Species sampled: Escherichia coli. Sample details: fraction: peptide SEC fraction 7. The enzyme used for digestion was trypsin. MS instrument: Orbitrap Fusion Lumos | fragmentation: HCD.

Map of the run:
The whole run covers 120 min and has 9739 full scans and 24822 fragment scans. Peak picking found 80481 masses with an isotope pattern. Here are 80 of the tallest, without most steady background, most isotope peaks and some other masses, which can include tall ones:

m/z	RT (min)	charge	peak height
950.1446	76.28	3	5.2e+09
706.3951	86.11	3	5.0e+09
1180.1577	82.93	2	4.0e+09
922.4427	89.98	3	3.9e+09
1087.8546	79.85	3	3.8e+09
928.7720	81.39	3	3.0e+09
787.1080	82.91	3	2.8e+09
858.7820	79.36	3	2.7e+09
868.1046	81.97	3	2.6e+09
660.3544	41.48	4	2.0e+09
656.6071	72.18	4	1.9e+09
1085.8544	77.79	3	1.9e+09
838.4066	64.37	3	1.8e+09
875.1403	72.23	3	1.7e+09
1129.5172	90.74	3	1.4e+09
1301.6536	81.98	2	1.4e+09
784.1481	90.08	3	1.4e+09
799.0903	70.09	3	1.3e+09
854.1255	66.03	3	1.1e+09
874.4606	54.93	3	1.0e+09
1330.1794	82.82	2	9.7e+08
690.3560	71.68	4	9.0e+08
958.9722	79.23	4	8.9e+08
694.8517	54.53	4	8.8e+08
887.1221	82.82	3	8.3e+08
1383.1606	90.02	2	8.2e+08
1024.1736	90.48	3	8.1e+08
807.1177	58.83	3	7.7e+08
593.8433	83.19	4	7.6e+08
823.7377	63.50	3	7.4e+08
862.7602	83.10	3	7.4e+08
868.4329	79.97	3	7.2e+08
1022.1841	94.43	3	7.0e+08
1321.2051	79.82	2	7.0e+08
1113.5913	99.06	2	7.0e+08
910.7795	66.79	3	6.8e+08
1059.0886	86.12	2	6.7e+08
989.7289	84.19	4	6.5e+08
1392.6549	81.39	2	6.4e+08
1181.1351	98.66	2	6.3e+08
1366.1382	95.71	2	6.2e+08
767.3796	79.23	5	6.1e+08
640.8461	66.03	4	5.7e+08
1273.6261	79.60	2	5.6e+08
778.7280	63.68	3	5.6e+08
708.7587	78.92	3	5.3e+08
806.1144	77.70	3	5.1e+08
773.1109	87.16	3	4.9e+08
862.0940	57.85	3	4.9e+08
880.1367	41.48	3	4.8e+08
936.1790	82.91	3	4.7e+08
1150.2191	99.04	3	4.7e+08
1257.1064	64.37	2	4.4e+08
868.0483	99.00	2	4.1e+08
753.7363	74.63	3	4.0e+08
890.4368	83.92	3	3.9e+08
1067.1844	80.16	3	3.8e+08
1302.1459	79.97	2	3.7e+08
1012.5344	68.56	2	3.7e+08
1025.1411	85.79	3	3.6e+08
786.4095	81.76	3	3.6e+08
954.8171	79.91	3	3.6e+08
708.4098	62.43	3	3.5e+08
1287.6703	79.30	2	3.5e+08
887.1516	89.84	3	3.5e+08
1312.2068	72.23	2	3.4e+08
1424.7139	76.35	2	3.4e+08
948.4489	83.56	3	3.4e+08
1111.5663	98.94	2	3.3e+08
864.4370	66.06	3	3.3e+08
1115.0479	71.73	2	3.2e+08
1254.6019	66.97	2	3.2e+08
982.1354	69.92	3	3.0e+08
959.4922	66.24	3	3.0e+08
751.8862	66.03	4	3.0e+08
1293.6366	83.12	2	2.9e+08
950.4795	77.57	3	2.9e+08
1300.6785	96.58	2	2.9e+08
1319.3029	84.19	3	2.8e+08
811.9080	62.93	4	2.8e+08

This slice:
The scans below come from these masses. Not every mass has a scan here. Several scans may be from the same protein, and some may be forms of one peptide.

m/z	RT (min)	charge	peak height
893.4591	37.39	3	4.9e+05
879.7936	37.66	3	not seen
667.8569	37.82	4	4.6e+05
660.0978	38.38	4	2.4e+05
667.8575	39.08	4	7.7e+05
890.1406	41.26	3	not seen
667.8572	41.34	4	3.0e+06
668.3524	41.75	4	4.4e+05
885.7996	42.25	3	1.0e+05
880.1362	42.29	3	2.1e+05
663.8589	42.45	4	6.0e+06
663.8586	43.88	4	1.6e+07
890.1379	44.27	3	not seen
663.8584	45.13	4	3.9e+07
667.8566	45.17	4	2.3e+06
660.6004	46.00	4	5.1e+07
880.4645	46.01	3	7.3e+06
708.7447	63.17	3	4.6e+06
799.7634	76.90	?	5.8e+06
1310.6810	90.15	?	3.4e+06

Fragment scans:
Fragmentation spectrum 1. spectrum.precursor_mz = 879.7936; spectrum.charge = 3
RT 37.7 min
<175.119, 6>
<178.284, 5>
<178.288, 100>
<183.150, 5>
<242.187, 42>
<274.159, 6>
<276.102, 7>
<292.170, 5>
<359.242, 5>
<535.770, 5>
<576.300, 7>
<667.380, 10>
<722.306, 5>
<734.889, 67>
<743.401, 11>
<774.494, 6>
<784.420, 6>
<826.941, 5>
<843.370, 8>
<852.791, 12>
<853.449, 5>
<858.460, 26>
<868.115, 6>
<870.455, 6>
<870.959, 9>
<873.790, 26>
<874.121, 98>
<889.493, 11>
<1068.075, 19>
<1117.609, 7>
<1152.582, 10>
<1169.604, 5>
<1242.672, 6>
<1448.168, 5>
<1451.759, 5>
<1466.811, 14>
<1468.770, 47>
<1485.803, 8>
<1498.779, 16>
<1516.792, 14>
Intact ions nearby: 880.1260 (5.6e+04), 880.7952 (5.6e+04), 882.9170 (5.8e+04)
Possible identities:
1. QM[Oxidation]QVGGKDPLVPEEN[Ammonia-loss]DKTTVIALR 35%
2. anything else 65%
Source protein: DNA-directed RNA polymerase subunit omega (rpoZ, P0A802), if the peptide is right
Peak annotations: 175.119 y1; 276.102 b2; 359.242 y3; 535.770 b10^2; 576.300 b11-H2O^2; 734.889 y13^2; 784.420 y14^2; 843.370 b8-NH3; 858.460 precursor-CH4SO^3; 873.790 precursor-H2O^3; 874.121 precursor-NH3^3; 889.493 y16^2; 1068.075 y20^2; 1117.609 y21^2; 1152.582 b11-NH3; 1169.604 b11; 1242.672 y11; 1468.770 y13

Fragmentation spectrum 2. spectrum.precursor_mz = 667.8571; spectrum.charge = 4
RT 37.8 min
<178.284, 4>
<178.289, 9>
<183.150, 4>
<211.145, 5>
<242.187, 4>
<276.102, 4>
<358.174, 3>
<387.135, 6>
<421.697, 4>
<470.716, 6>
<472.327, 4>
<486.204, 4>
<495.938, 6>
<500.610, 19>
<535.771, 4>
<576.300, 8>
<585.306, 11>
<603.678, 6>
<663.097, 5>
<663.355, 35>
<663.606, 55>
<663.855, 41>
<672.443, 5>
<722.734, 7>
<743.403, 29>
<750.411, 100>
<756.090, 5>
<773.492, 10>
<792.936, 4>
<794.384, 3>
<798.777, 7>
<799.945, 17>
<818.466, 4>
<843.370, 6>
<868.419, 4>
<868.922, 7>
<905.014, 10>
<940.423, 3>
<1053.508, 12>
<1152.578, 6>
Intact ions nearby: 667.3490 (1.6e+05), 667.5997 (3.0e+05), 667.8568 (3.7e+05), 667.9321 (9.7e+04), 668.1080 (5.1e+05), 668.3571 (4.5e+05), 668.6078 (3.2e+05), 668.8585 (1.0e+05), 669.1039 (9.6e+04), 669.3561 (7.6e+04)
Possible identities: unknown

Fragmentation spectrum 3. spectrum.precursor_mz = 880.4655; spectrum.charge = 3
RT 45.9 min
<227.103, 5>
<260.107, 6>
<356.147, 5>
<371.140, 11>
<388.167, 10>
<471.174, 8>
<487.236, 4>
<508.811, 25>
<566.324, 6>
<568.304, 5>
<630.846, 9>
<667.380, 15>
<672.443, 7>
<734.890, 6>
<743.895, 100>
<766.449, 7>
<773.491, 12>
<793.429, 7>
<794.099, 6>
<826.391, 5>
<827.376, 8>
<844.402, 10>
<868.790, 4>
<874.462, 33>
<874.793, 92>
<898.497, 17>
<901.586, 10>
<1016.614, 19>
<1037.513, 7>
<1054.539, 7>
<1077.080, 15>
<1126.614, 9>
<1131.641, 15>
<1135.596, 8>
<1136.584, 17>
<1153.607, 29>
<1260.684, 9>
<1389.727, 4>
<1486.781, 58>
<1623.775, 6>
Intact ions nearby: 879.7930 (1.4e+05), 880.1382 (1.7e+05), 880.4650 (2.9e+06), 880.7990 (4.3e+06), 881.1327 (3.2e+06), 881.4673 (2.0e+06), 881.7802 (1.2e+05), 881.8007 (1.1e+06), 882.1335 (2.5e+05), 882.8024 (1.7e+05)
Possible identities:
1. QMQVGGKDPLVPEEN[Deamidated]DKTTVIALR 99%
Source protein: DNA-directed RNA polymerase subunit omega (rpoZ, P0A802)
Peak annotations: 227.103 internal-PE; 260.107 b2; 356.147 internal-PEE; 371.140 b3-NH3; 388.167 b3; 471.174 internal-PEEN[Deamidated]; 487.236 b4; 508.811 y9^2; 566.324 y10^2; 568.304 b11-H2O^2; 630.846 y11^2; 672.443 y6; 734.890 y13-H2O^2; 743.895 y13^2; 773.491 y7; 793.429 y14^2; 794.099 y22^3; 826.391 b8-H2O; 827.376 b8-NH3; 844.402 b8; 874.462 precursor-H2O^3; 874.793 precursor-NH3^3; 898.497 y16^2; 901.586 y8; 1016.614 y9; 1037.513 b10-NH3; 1054.539 b10; 1077.080 y20^2; 1126.614 y21^2; 1131.641 y10; 1135.596 b11-H2O; 1136.584 b11-NH3; 1153.607 b11; 1260.684 y11; 1389.727 y12; 1486.781 y13; 1623.775 b15

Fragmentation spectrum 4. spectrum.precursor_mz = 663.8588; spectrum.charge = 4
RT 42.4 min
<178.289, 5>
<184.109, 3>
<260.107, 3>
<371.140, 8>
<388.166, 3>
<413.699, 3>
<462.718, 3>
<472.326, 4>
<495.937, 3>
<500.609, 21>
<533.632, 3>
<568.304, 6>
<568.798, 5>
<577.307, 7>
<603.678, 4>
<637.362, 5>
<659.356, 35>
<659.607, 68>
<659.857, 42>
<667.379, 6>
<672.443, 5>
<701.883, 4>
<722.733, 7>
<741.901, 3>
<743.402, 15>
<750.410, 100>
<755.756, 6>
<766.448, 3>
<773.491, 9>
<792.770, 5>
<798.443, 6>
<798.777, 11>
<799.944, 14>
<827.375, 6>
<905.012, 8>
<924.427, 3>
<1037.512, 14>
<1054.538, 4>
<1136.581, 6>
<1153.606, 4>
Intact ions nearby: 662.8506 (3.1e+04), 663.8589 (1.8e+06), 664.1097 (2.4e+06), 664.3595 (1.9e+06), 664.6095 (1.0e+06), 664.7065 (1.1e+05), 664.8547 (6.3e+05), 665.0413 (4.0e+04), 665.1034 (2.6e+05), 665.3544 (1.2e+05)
Possible identities: not identified

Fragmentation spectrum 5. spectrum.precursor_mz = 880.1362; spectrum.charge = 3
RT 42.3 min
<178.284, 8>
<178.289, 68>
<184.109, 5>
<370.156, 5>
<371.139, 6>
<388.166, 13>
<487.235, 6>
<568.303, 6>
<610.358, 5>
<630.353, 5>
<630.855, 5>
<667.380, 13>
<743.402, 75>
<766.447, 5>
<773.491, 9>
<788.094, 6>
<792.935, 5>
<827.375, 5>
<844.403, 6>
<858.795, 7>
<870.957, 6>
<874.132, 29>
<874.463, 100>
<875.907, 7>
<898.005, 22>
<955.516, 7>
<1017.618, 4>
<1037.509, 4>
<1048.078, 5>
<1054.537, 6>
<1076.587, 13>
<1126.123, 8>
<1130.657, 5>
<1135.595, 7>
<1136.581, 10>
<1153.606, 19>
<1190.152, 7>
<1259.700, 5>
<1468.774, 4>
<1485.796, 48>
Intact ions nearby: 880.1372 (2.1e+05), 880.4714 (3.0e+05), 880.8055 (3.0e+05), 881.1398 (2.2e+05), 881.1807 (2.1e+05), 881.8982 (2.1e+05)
Compared with scan 3, this peptide measures about 0.99 Da lighter. Recurring here: that scan's b3, b4, b8, b10, b11 and y7. Moved by the same mass, divided by the ion's charge: scan 3's y10 to 1130.657, y11 to 1259.700, y11^2 to 630.353, y13 to 1485.796, y13^2 to 743.402.
Possible identities:
1. QMQVGGKDPLVPEENDKTTVIALR 90%
Source protein: DNA-directed RNA polymerase subunit omega (rpoZ, P0A802)
Peak annotations: 370.156 b3-H2O; 371.139 b3-NH3; 388.166 b3; 487.235 b4; 568.303 b11-H2O^2; 630.353 y11^2; 630.855 y11^2 M+1; 743.402 y13^2; 773.491 y7; 792.935 y14^2; 827.375 b8-NH3; 844.403 b8; 874.132 precursor-H2O^3; 874.463 precursor-NH3^3; 898.005 y16^2; 955.516 y17^2; 1037.509 b10-NH3; 1048.078 y19^2; 1054.537 b10; 1076.587 y20^2; 1126.123 y21^2; 1130.657 y10; 1135.595 b11-H2O; 1136.581 b11-NH3; 1153.606 b11; 1190.152 y22^2; 1259.700 y11; 1468.774 y13-NH3; 1485.796 y13

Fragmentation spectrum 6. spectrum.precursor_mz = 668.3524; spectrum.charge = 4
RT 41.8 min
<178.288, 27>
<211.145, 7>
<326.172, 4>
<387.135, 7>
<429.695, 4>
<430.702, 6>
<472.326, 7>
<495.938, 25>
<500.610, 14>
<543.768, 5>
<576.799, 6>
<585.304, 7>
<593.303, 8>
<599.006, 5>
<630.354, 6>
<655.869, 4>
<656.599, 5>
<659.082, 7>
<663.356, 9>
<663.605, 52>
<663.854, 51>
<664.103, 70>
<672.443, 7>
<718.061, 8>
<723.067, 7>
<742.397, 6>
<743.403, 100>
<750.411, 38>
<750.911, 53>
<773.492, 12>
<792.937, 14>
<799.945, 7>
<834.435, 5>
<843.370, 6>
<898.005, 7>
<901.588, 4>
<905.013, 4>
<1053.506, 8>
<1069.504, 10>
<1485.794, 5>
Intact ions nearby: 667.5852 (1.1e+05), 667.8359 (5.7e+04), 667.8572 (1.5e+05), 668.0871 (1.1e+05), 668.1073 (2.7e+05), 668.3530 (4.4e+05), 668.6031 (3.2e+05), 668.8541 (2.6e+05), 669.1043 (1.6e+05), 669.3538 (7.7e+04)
Possible identities:
1. QM[Dioxidation]QVGGKDPLVPEENDKTTVIALR 35%
2. anything else 65%
Source protein: DNA-directed RNA polymerase subunit omega (rpoZ, P0A802), if the peptide is right
Peak annotations: 211.145 internal-PL; 326.172 internal-DPL; 429.695 b8-H2O^2; 472.326 y4; 495.938 y13^3; 543.768 b10^2; 593.303 b11^2; 599.006 y16^3; 630.354 y11^2; 663.854 precursor-H2O^4; 664.103 precursor-NH3^4; 672.443 y6; 718.061 y20^3; 743.403 y13^2; 773.492 y7; 792.937 y14^2; 898.005 y16^2; 901.588 y8; 1069.504 b10-NH3; 1485.794 y13

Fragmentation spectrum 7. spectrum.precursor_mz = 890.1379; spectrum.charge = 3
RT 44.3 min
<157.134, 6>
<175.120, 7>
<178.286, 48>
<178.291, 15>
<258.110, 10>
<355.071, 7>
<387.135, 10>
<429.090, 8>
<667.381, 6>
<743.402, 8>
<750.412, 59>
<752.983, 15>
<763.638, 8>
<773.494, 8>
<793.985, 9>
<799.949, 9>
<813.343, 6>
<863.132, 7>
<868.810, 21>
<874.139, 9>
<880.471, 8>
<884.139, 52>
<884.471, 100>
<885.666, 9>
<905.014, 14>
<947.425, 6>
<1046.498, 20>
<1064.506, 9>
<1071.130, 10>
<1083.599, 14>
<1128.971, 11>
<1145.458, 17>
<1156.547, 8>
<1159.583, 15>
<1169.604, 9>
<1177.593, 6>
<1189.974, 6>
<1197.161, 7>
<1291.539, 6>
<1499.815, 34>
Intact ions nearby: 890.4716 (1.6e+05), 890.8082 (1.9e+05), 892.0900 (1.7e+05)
Possible identities:
1. QM[Oxidation]QVGGKDPLVPE[Methyl]ENDKTTVIALR 15%
2. QM[Oxidation]QVGGKDPLVPEE[Methyl]NDKTTVIALR 15%
3. QM[Oxidation]QVGGKDPLVPEEND[Methyl]KTTVIALR 5%
4. anything else 65%
The fragments leave the site open.
Source protein: DNA-directed RNA polymerase subunit omega (rpoZ, P0A802), if the peptide is right
Peak annotations (best match): 175.120 y1; 387.135 b3-NH3; 750.412 y13^2; 773.494 y7; 799.949 y14^2; 868.810 precursor-CH4SO^3; 884.139 precursor-H2O^3; 884.471 precursor-NH3^3; 905.014 y16^2; 1083.599 y20^2; 1169.604 b11; 1197.161 y22^2; 1499.815 y13

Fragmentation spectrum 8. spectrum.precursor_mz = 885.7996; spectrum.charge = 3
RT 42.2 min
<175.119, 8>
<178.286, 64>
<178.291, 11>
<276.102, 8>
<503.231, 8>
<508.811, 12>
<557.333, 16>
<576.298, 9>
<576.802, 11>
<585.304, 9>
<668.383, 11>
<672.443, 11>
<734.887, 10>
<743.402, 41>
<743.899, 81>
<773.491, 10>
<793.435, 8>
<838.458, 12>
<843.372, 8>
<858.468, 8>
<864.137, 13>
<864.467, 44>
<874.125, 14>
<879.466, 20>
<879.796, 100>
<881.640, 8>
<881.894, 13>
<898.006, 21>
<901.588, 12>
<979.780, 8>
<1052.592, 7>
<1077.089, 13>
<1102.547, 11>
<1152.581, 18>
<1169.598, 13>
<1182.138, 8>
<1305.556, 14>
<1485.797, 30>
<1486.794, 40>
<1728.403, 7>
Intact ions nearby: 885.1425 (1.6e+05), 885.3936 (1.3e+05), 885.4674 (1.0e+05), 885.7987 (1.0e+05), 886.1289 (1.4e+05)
Possible identities:
1. QM[Oxidation]QVGGKDPLVPEENDKTTVIALR isolated at M+1 55%
2. QM[Oxidation]QVGGKDPLVPEEN[Deamidated]DKTTVIALR 30%
3. anything else 15%
A deamidated peptide is hard to tell from a heavier isotope of the unmodified one.
Source protein: DNA-directed RNA polymerase subunit omega (rpoZ, P0A802)
Peak annotations (best match): 175.119 y1; 276.102 b2; 503.231 b4; 508.811 y9^2; 576.298 b11-H2O^2; 576.802 b11-H2O^2 M+1; 585.304 b11^2; 672.443 y6; 734.887 y13-NH3^2; 743.402 y13^2; 743.899 y13^2 M+1; 773.491 y7; 843.372 b8-NH3; 864.137 precursor-CH4SO^3; 864.467 precursor-CH4SO^3 M+1; 879.466 precursor-H2O^3; 879.796 precursor-NH3^3; 898.006 y16^2; 901.588 y8; 1152.581 b11-NH3; 1169.598 b11; 1485.797 y13; 1486.794 y13 M+1

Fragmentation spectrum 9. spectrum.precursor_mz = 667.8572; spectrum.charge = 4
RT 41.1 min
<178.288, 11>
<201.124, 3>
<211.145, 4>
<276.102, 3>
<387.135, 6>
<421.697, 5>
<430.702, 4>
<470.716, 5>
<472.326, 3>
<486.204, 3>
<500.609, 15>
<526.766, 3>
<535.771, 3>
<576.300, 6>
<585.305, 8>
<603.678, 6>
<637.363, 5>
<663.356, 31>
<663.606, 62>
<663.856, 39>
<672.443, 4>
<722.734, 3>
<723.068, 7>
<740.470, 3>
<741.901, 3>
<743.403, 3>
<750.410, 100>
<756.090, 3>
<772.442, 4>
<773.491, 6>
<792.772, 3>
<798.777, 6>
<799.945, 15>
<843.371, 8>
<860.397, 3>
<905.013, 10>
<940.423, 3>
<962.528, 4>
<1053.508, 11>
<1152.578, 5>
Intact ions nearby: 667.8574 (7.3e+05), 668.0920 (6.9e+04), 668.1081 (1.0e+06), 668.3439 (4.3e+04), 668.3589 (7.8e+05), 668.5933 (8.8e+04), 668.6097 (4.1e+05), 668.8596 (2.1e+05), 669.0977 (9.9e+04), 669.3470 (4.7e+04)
Possible identities:
1. QM[Oxidation]QVGGKDPLVPEE[Methyl]NDKTTVIALR 25%
2. QM[Oxidation]QVGGKDPLVPEEND[Methyl]KTTVIALR 10%
3. anything else 65%
The fragments leave the site open.
Source protein: DNA-directed RNA polymerase subunit omega (rpoZ, P0A802), if the peptide is right
Peak annotations (best match): 201.124 internal-TV; 211.145 internal-PL; 276.102 b2; 387.135 b3-NH3; 421.697 b8-H2O^2; 430.702 b8^2; 470.716 b9-NH3^2; 472.326 y4; 486.204 b4-NH3; 500.609 y13^3; 526.766 b10-H2O^2; 535.771 b10^2; 576.300 b11-H2O^2; 585.305 b11^2; 603.678 y16^3; 637.363 y11^2; 663.356 precursor-H2O^4; 663.606 precursor-NH3^4; 663.856 precursor-NH3^4 M+1; 672.443 y6; 722.734 y20^3; 723.068 y20^3 M+1; 741.901 y13-NH3^2; 750.410 y13^2; 773.491 y7; 799.945 y14^2; 843.371 b8-NH3; 860.397 b8; 905.013 y16^2; 940.423 b9-NH3; 962.528 y17^2; 1053.508 b10-NH3; 1152.578 b11-NH3

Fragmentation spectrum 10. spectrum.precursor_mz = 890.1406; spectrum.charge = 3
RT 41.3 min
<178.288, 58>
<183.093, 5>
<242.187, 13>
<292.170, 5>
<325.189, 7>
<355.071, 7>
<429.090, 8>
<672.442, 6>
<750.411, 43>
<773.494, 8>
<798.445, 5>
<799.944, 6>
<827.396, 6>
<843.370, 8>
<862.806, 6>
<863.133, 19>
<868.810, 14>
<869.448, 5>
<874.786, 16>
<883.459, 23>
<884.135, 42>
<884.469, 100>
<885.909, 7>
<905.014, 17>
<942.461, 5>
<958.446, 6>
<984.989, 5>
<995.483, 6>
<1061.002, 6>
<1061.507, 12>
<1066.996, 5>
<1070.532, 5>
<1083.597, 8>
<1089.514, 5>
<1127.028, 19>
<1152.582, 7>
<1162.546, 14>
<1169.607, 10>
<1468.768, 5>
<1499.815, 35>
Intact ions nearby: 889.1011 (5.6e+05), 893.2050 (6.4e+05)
Possible identities:
1. QM[Oxidation]QVGGKDPLVPEE[Methyl]NDKTTVIALR 15%
2. QM[Oxidation]QVGGKDPLVPE[Methyl]ENDKTTVIALR 15%
3. QM[Oxidation]QVGGKDPLVPEEND[Methyl]KTTVIALR 5%
4. anything else 65%
The fragments leave the site open.
Source protein: DNA-directed RNA polymerase subunit omega (rpoZ, P0A802), if the peptide is right
Peak annotations (best match): 672.442 y6; 750.411 y13^2; 773.494 y7; 798.445 y22^3; 799.944 y14^2; 843.370 b8-NH3; 868.810 precursor-CH4SO^3; 884.135 precursor-H2O^3; 884.469 precursor-NH3^3; 905.014 y16^2; 1070.532 b10; 1083.597 y20^2; 1152.582 b11-NH3; 1169.607 b11; 1499.815 y13

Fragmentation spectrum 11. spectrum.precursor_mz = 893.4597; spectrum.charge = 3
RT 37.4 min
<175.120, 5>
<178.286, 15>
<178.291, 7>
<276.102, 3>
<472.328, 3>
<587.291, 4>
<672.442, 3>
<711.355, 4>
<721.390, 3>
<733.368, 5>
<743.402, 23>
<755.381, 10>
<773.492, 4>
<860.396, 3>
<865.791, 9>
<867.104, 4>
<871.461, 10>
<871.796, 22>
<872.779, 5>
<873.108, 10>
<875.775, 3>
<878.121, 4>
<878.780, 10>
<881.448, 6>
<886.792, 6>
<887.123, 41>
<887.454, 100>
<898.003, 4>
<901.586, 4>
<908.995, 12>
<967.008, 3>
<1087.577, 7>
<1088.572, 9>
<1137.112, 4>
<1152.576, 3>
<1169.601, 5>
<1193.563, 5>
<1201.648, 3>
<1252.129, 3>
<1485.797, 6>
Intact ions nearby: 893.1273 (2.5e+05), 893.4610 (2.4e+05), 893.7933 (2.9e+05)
Possible identities:
1. QM[Oxidation]QVGGKDPLVPEENDKTTVIALR plus an aluminium ion in place of three protons (+23.958 Da), site not determined 40%
2. anything else 60%
Source protein: DNA-directed RNA polymerase subunit omega (rpoZ, P0A802), if the peptide is right
Peak annotations: 175.120 y1; 276.102 b2; 472.328 y4; 672.442 y6; 743.402 y13^2; 773.492 y7; 887.454 precursor-H2O^3; 898.003 y16^2; 901.586 y8; 1088.572 y20^2; 1193.563 b11; 1485.797 y13

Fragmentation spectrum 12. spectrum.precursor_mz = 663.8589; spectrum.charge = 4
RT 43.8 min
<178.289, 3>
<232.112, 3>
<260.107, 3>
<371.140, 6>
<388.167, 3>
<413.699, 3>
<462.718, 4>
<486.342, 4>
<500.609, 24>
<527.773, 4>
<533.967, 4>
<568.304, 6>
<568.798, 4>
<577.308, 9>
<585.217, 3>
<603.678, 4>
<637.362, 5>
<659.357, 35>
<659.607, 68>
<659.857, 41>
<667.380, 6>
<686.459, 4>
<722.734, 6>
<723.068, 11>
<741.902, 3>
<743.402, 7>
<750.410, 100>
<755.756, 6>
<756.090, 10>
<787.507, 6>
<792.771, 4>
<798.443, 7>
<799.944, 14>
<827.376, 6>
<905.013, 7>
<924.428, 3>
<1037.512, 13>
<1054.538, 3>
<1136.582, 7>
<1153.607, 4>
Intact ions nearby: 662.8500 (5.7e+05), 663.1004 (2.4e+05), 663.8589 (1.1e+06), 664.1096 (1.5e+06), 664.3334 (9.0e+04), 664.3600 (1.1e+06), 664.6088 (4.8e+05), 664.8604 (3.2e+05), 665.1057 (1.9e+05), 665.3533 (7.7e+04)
Possible identities:
1. QMQVGGKDPLVPEENDKTTVIALR[Methyl] 35%
2. anything else 65%
Source protein: DNA-directed RNA polymerase subunit omega (rpoZ, P0A802), if the peptide is right
Peak annotations: 232.112 a2; 260.107 b2; 371.140 b3-NH3; 388.167 b3; 413.699 b8-H2O^2; 462.718 b9-NH3^2; 486.342 y4; 500.609 y13^3; 527.773 b10^2; 568.304 b11-H2O^2; 568.798 b11-NH3^2; 577.308 b11^2; 585.217 internal-PEEND; 603.678 y16^3; 637.362 y11^2; 659.357 precursor-H2O^4; 659.607 precursor-NH3^4; 659.857 precursor-NH3^4 M+1; 686.459 y6; 722.734 y20^3; 723.068 y20^3 M+1; 741.902 y13-NH3^2; 750.410 y13^2; 755.756 y21^3; 756.090 y21^3 M+1; 787.507 y7; 798.443 y22^3; 799.944 y14^2; 827.376 b8-NH3; 905.013 y16^2; 924.428 b9-NH3; 1037.512 b10-NH3; 1054.538 b10; 1136.582 b11-NH3; 1153.607 b11

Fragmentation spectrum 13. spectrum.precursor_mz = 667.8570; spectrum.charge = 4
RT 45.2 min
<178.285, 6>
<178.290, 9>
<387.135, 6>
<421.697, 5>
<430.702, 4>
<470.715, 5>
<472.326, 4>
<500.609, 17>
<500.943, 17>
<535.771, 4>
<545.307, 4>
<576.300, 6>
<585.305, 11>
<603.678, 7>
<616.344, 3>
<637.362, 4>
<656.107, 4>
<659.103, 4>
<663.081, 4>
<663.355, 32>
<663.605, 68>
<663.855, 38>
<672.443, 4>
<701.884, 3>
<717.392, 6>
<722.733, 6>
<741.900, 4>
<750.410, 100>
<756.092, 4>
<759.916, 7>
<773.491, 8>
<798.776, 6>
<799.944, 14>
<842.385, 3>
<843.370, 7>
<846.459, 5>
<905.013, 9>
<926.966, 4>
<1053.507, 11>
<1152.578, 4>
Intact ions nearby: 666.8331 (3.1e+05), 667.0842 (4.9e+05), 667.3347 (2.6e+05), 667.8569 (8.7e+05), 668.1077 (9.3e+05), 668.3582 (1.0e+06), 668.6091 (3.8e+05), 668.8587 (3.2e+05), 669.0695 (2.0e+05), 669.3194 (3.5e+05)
Possible identities:
1. QM[Oxidation]QVGGKDPLVPEE[Methyl]NDKTTVIALR 25%
2. QM[Oxidation]QVGGKDPLVPEEND[Methyl]KTTVIALR 10%
3. anything else 65%
The fragments leave the site open.
Source protein: DNA-directed RNA polymerase subunit omega (rpoZ, P0A802), if the peptide is right
Peak annotations (best match): 387.135 b3-NH3; 421.697 b8-H2O^2; 430.702 b8^2; 470.715 b9-NH3^2; 472.326 y4; 500.609 y13^3; 500.943 y13^3 M+1; 535.771 b10^2; 576.300 b11-H2O^2; 585.305 b11^2; 603.678 y16^3; 637.362 y11^2; 663.355 precursor-H2O^4; 663.605 precursor-NH3^4; 663.855 precursor-NH3^4 M+1; 672.443 y6; 701.884 y12^2; 722.733 y20^3; 741.900 y13-NH3^2; 750.410 y13^2; 773.491 y7; 799.944 y14^2; 842.385 b8-H2O; 843.370 b8-NH3; 905.013 y16^2; 1053.507 b10-NH3; 1152.578 b11-NH3

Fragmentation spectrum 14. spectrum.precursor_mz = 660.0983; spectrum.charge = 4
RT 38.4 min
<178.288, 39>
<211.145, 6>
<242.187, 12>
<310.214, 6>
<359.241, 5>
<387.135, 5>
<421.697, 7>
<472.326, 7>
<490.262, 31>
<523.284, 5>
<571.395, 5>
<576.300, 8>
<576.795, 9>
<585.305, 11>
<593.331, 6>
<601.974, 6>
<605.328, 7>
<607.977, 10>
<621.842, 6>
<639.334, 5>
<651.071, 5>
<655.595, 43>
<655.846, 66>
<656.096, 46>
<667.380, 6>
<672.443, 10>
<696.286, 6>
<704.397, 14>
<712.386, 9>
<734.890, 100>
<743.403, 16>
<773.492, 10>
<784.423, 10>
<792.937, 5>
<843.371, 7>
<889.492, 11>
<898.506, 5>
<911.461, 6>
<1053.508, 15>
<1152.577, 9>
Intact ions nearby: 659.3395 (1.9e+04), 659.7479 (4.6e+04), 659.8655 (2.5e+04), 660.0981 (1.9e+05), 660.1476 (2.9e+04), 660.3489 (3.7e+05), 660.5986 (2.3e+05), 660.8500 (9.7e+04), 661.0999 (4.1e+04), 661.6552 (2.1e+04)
Compared with scan 5, the neutral mass is about 1.02 Da lighter. Shared peaks include scan 5's y7, y13^2 and y14^2. Moved by the same mass: that scan's b3 to 387.135, b8 to 843.371, b10 to 1053.508, b11 to 1152.577.
Possible identities:
1. [Gln->pyro-Glu]-QM[Oxidation]QVGGKDPLVPEENDKTTVIALR 90%
Source protein: DNA-directed RNA polymerase subunit omega (rpoZ, P0A802)
Peak annotations: 211.145 internal-PL; 310.214 internal-PLV; 359.241 y3; 387.135 b3; 472.326 y4; 571.395 y5; 576.795 b11^2; 621.842 y11-NH3^2; 655.595 precursor-H2O^4; 655.846 precursor-NH3^4; 656.096 precursor-NH3^4 M+1; 672.443 y6; 734.890 y13-NH3^2; 743.403 y13^2; 773.492 y7; 784.423 y14-NH3^2; 792.937 y14^2; 843.371 b8; 889.492 y16-NH3^2; 1053.508 b10; 1152.577 b11

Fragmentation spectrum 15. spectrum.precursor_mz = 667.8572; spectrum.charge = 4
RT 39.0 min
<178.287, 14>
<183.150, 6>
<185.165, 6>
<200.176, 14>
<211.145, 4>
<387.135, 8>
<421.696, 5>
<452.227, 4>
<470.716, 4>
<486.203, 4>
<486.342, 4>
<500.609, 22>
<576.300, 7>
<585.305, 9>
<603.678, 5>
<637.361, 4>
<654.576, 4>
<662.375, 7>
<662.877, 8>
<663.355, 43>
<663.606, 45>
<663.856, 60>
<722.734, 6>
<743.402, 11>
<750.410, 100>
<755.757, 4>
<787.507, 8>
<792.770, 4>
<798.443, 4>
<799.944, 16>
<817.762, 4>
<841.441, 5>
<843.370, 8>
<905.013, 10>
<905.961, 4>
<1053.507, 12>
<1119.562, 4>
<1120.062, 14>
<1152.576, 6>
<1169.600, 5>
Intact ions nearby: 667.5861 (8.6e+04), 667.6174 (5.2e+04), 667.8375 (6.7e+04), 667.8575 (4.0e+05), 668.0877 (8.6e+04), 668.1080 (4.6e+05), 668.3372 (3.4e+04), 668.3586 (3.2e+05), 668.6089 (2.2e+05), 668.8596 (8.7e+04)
Possible identities:
1. QM[Oxidation]QVGGKDPLVPEENDKTTVIALR[Methyl] 35%
2. anything else 65%
Source protein: DNA-directed RNA polymerase subunit omega (rpoZ, P0A802), if the peptide is right
Peak annotations: 183.150 internal-PL-CO; 211.145 internal-PL; 387.135 b3-NH3; 421.696 b8-H2O^2; 470.716 b9-NH3^2; 486.203 b4-NH3; 486.342 y4; 500.609 y13^3; 576.300 b11-H2O^2; 585.305 b11^2; 603.678 y16^3; 637.361 y11^2; 663.355 precursor-H2O^4; 663.606 precursor-NH3^4; 663.856 precursor-NH3^4 M+1; 722.734 y20^3; 750.410 y13^2; 755.757 y21^3; 787.507 y7; 798.443 y22^3; 799.944 y14^2; 843.370 b8-NH3; 905.013 y16^2; 1053.507 b10-NH3; 1152.576 b11-NH3; 1169.600 b11

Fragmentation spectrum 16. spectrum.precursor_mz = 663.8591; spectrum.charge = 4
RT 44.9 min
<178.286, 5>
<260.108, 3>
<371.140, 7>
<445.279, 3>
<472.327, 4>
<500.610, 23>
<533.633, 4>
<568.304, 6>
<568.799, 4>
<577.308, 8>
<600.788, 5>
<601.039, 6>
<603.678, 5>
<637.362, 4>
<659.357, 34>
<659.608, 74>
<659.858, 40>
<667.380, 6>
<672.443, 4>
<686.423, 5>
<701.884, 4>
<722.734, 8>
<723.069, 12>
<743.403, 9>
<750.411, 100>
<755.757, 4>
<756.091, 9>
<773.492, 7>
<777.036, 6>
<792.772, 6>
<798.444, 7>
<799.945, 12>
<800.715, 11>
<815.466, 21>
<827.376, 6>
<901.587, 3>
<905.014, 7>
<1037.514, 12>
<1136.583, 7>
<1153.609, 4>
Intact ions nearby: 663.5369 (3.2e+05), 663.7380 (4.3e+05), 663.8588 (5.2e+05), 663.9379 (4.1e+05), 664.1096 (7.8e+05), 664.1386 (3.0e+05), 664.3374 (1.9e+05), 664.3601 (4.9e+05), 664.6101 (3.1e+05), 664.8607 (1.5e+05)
Relative to scan 5, the neutral mass is about 14.02 Da heavier. Shared peaks include scan 5's b11 and y7. Shifted by that mass, divided by the ion's charge: that scan's y11^2 to 637.362, y13^2 to 750.411, y14^2 to 799.945, y16^2 to 905.014.
Possible identities:
1. QMQVGGKDPLVPEE[Methyl]NDKTTVIALR 55%
2. QMQVGGKDPLVPEEND[Methyl]KTTVIALR 25%
3. QMQVGGKDPLVPE[Methyl]ENDKTTVIALR 5%
The fragments leave the site open.
Source protein: DNA-directed RNA polymerase subunit omega (rpoZ, P0A802)
Peak annotations (best match): 260.108 b2; 371.140 b3-NH3; 472.327 y4; 500.610 y13^3; 533.633 y14^3; 568.304 b11-H2O^2; 568.799 b11-NH3^2; 577.308 b11^2; 603.678 y16^3; 637.362 y11^2; 659.357 precursor-H2O^4; 659.608 precursor-NH3^4; 659.858 precursor-NH3^4 M+1; 672.443 y6; 701.884 y12^2; 722.734 y20^3; 723.069 y20^3 M+1; 750.411 y13^2; 755.757 y21^3; 756.091 y21^3 M+1; 773.492 y7; 798.444 y22^3; 799.945 y14^2; 827.376 b8-NH3; 901.587 y8; 905.014 y16^2; 1037.514 b10-NH3; 1136.583 b11-NH3; 1153.609 b11

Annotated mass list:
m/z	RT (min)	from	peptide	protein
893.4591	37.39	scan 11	QM[Oxidation]QVGGKDPLVPEENDKTTVIALR with an aluminium ion in place of three protons (+23.958 Da); the site is not settled (only a guess)	rpoZ, if the peptide is right
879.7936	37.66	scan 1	QM[Oxidation]QVGGKDPLVPEEN[Ammonia-loss]DKTTVIALR (only a guess)	rpoZ, if the peptide is right
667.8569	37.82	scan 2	unknown	-
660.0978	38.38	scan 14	[Gln->pyro-Glu]-QM[Oxidation]QVGGKDPLVPEENDKTTVIALR	rpoZ
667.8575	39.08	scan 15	QM[Oxidation]QVGGKDPLVPEENDKTTVIALR[Methyl] (only a guess)	rpoZ, if the peptide is right
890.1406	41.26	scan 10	QM[Oxidation]QVGGKDPLVPEE[Methyl]NDKTTVIALR (only a guess)	rpoZ, if the peptide is right
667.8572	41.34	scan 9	QM[Oxidation]QVGGKDPLVPEE[Methyl]NDKTTVIALR (only a guess)	rpoZ, if the peptide is right
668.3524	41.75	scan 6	QM[Dioxidation]QVGGKDPLVPEENDKTTVIALR (only a guess)	rpoZ, if the peptide is right
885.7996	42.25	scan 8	QM[Oxidation]QVGGKDPLVPEENDKTTVIALR isolated at M+1 (uncertain)	rpoZ
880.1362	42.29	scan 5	QMQVGGKDPLVPEENDKTTVIALR	rpoZ
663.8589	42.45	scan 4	unknown	-
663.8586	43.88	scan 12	QMQVGGKDPLVPEENDKTTVIALR[Methyl] (only a guess)	rpoZ, if the peptide is right
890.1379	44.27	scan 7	QM[Oxidation]QVGGKDPLVPE[Methyl]ENDKTTVIALR (only a guess)	rpoZ, if the peptide is right
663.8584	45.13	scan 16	QMQVGGKDPLVPEE[Methyl]NDKTTVIALR (site uncertain)	rpoZ
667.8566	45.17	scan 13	QM[Oxidation]QVGGKDPLVPEE[Methyl]NDKTTVIALR (only a guess)	rpoZ, if the peptide is right
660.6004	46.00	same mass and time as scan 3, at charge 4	QMQVGGKDPLVPEEN[Deamidated]DKTTVIALR	rpoZ
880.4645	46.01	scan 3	QMQVGGKDPLVPEEN[Deamidated]DKTTVIALR	rpoZ
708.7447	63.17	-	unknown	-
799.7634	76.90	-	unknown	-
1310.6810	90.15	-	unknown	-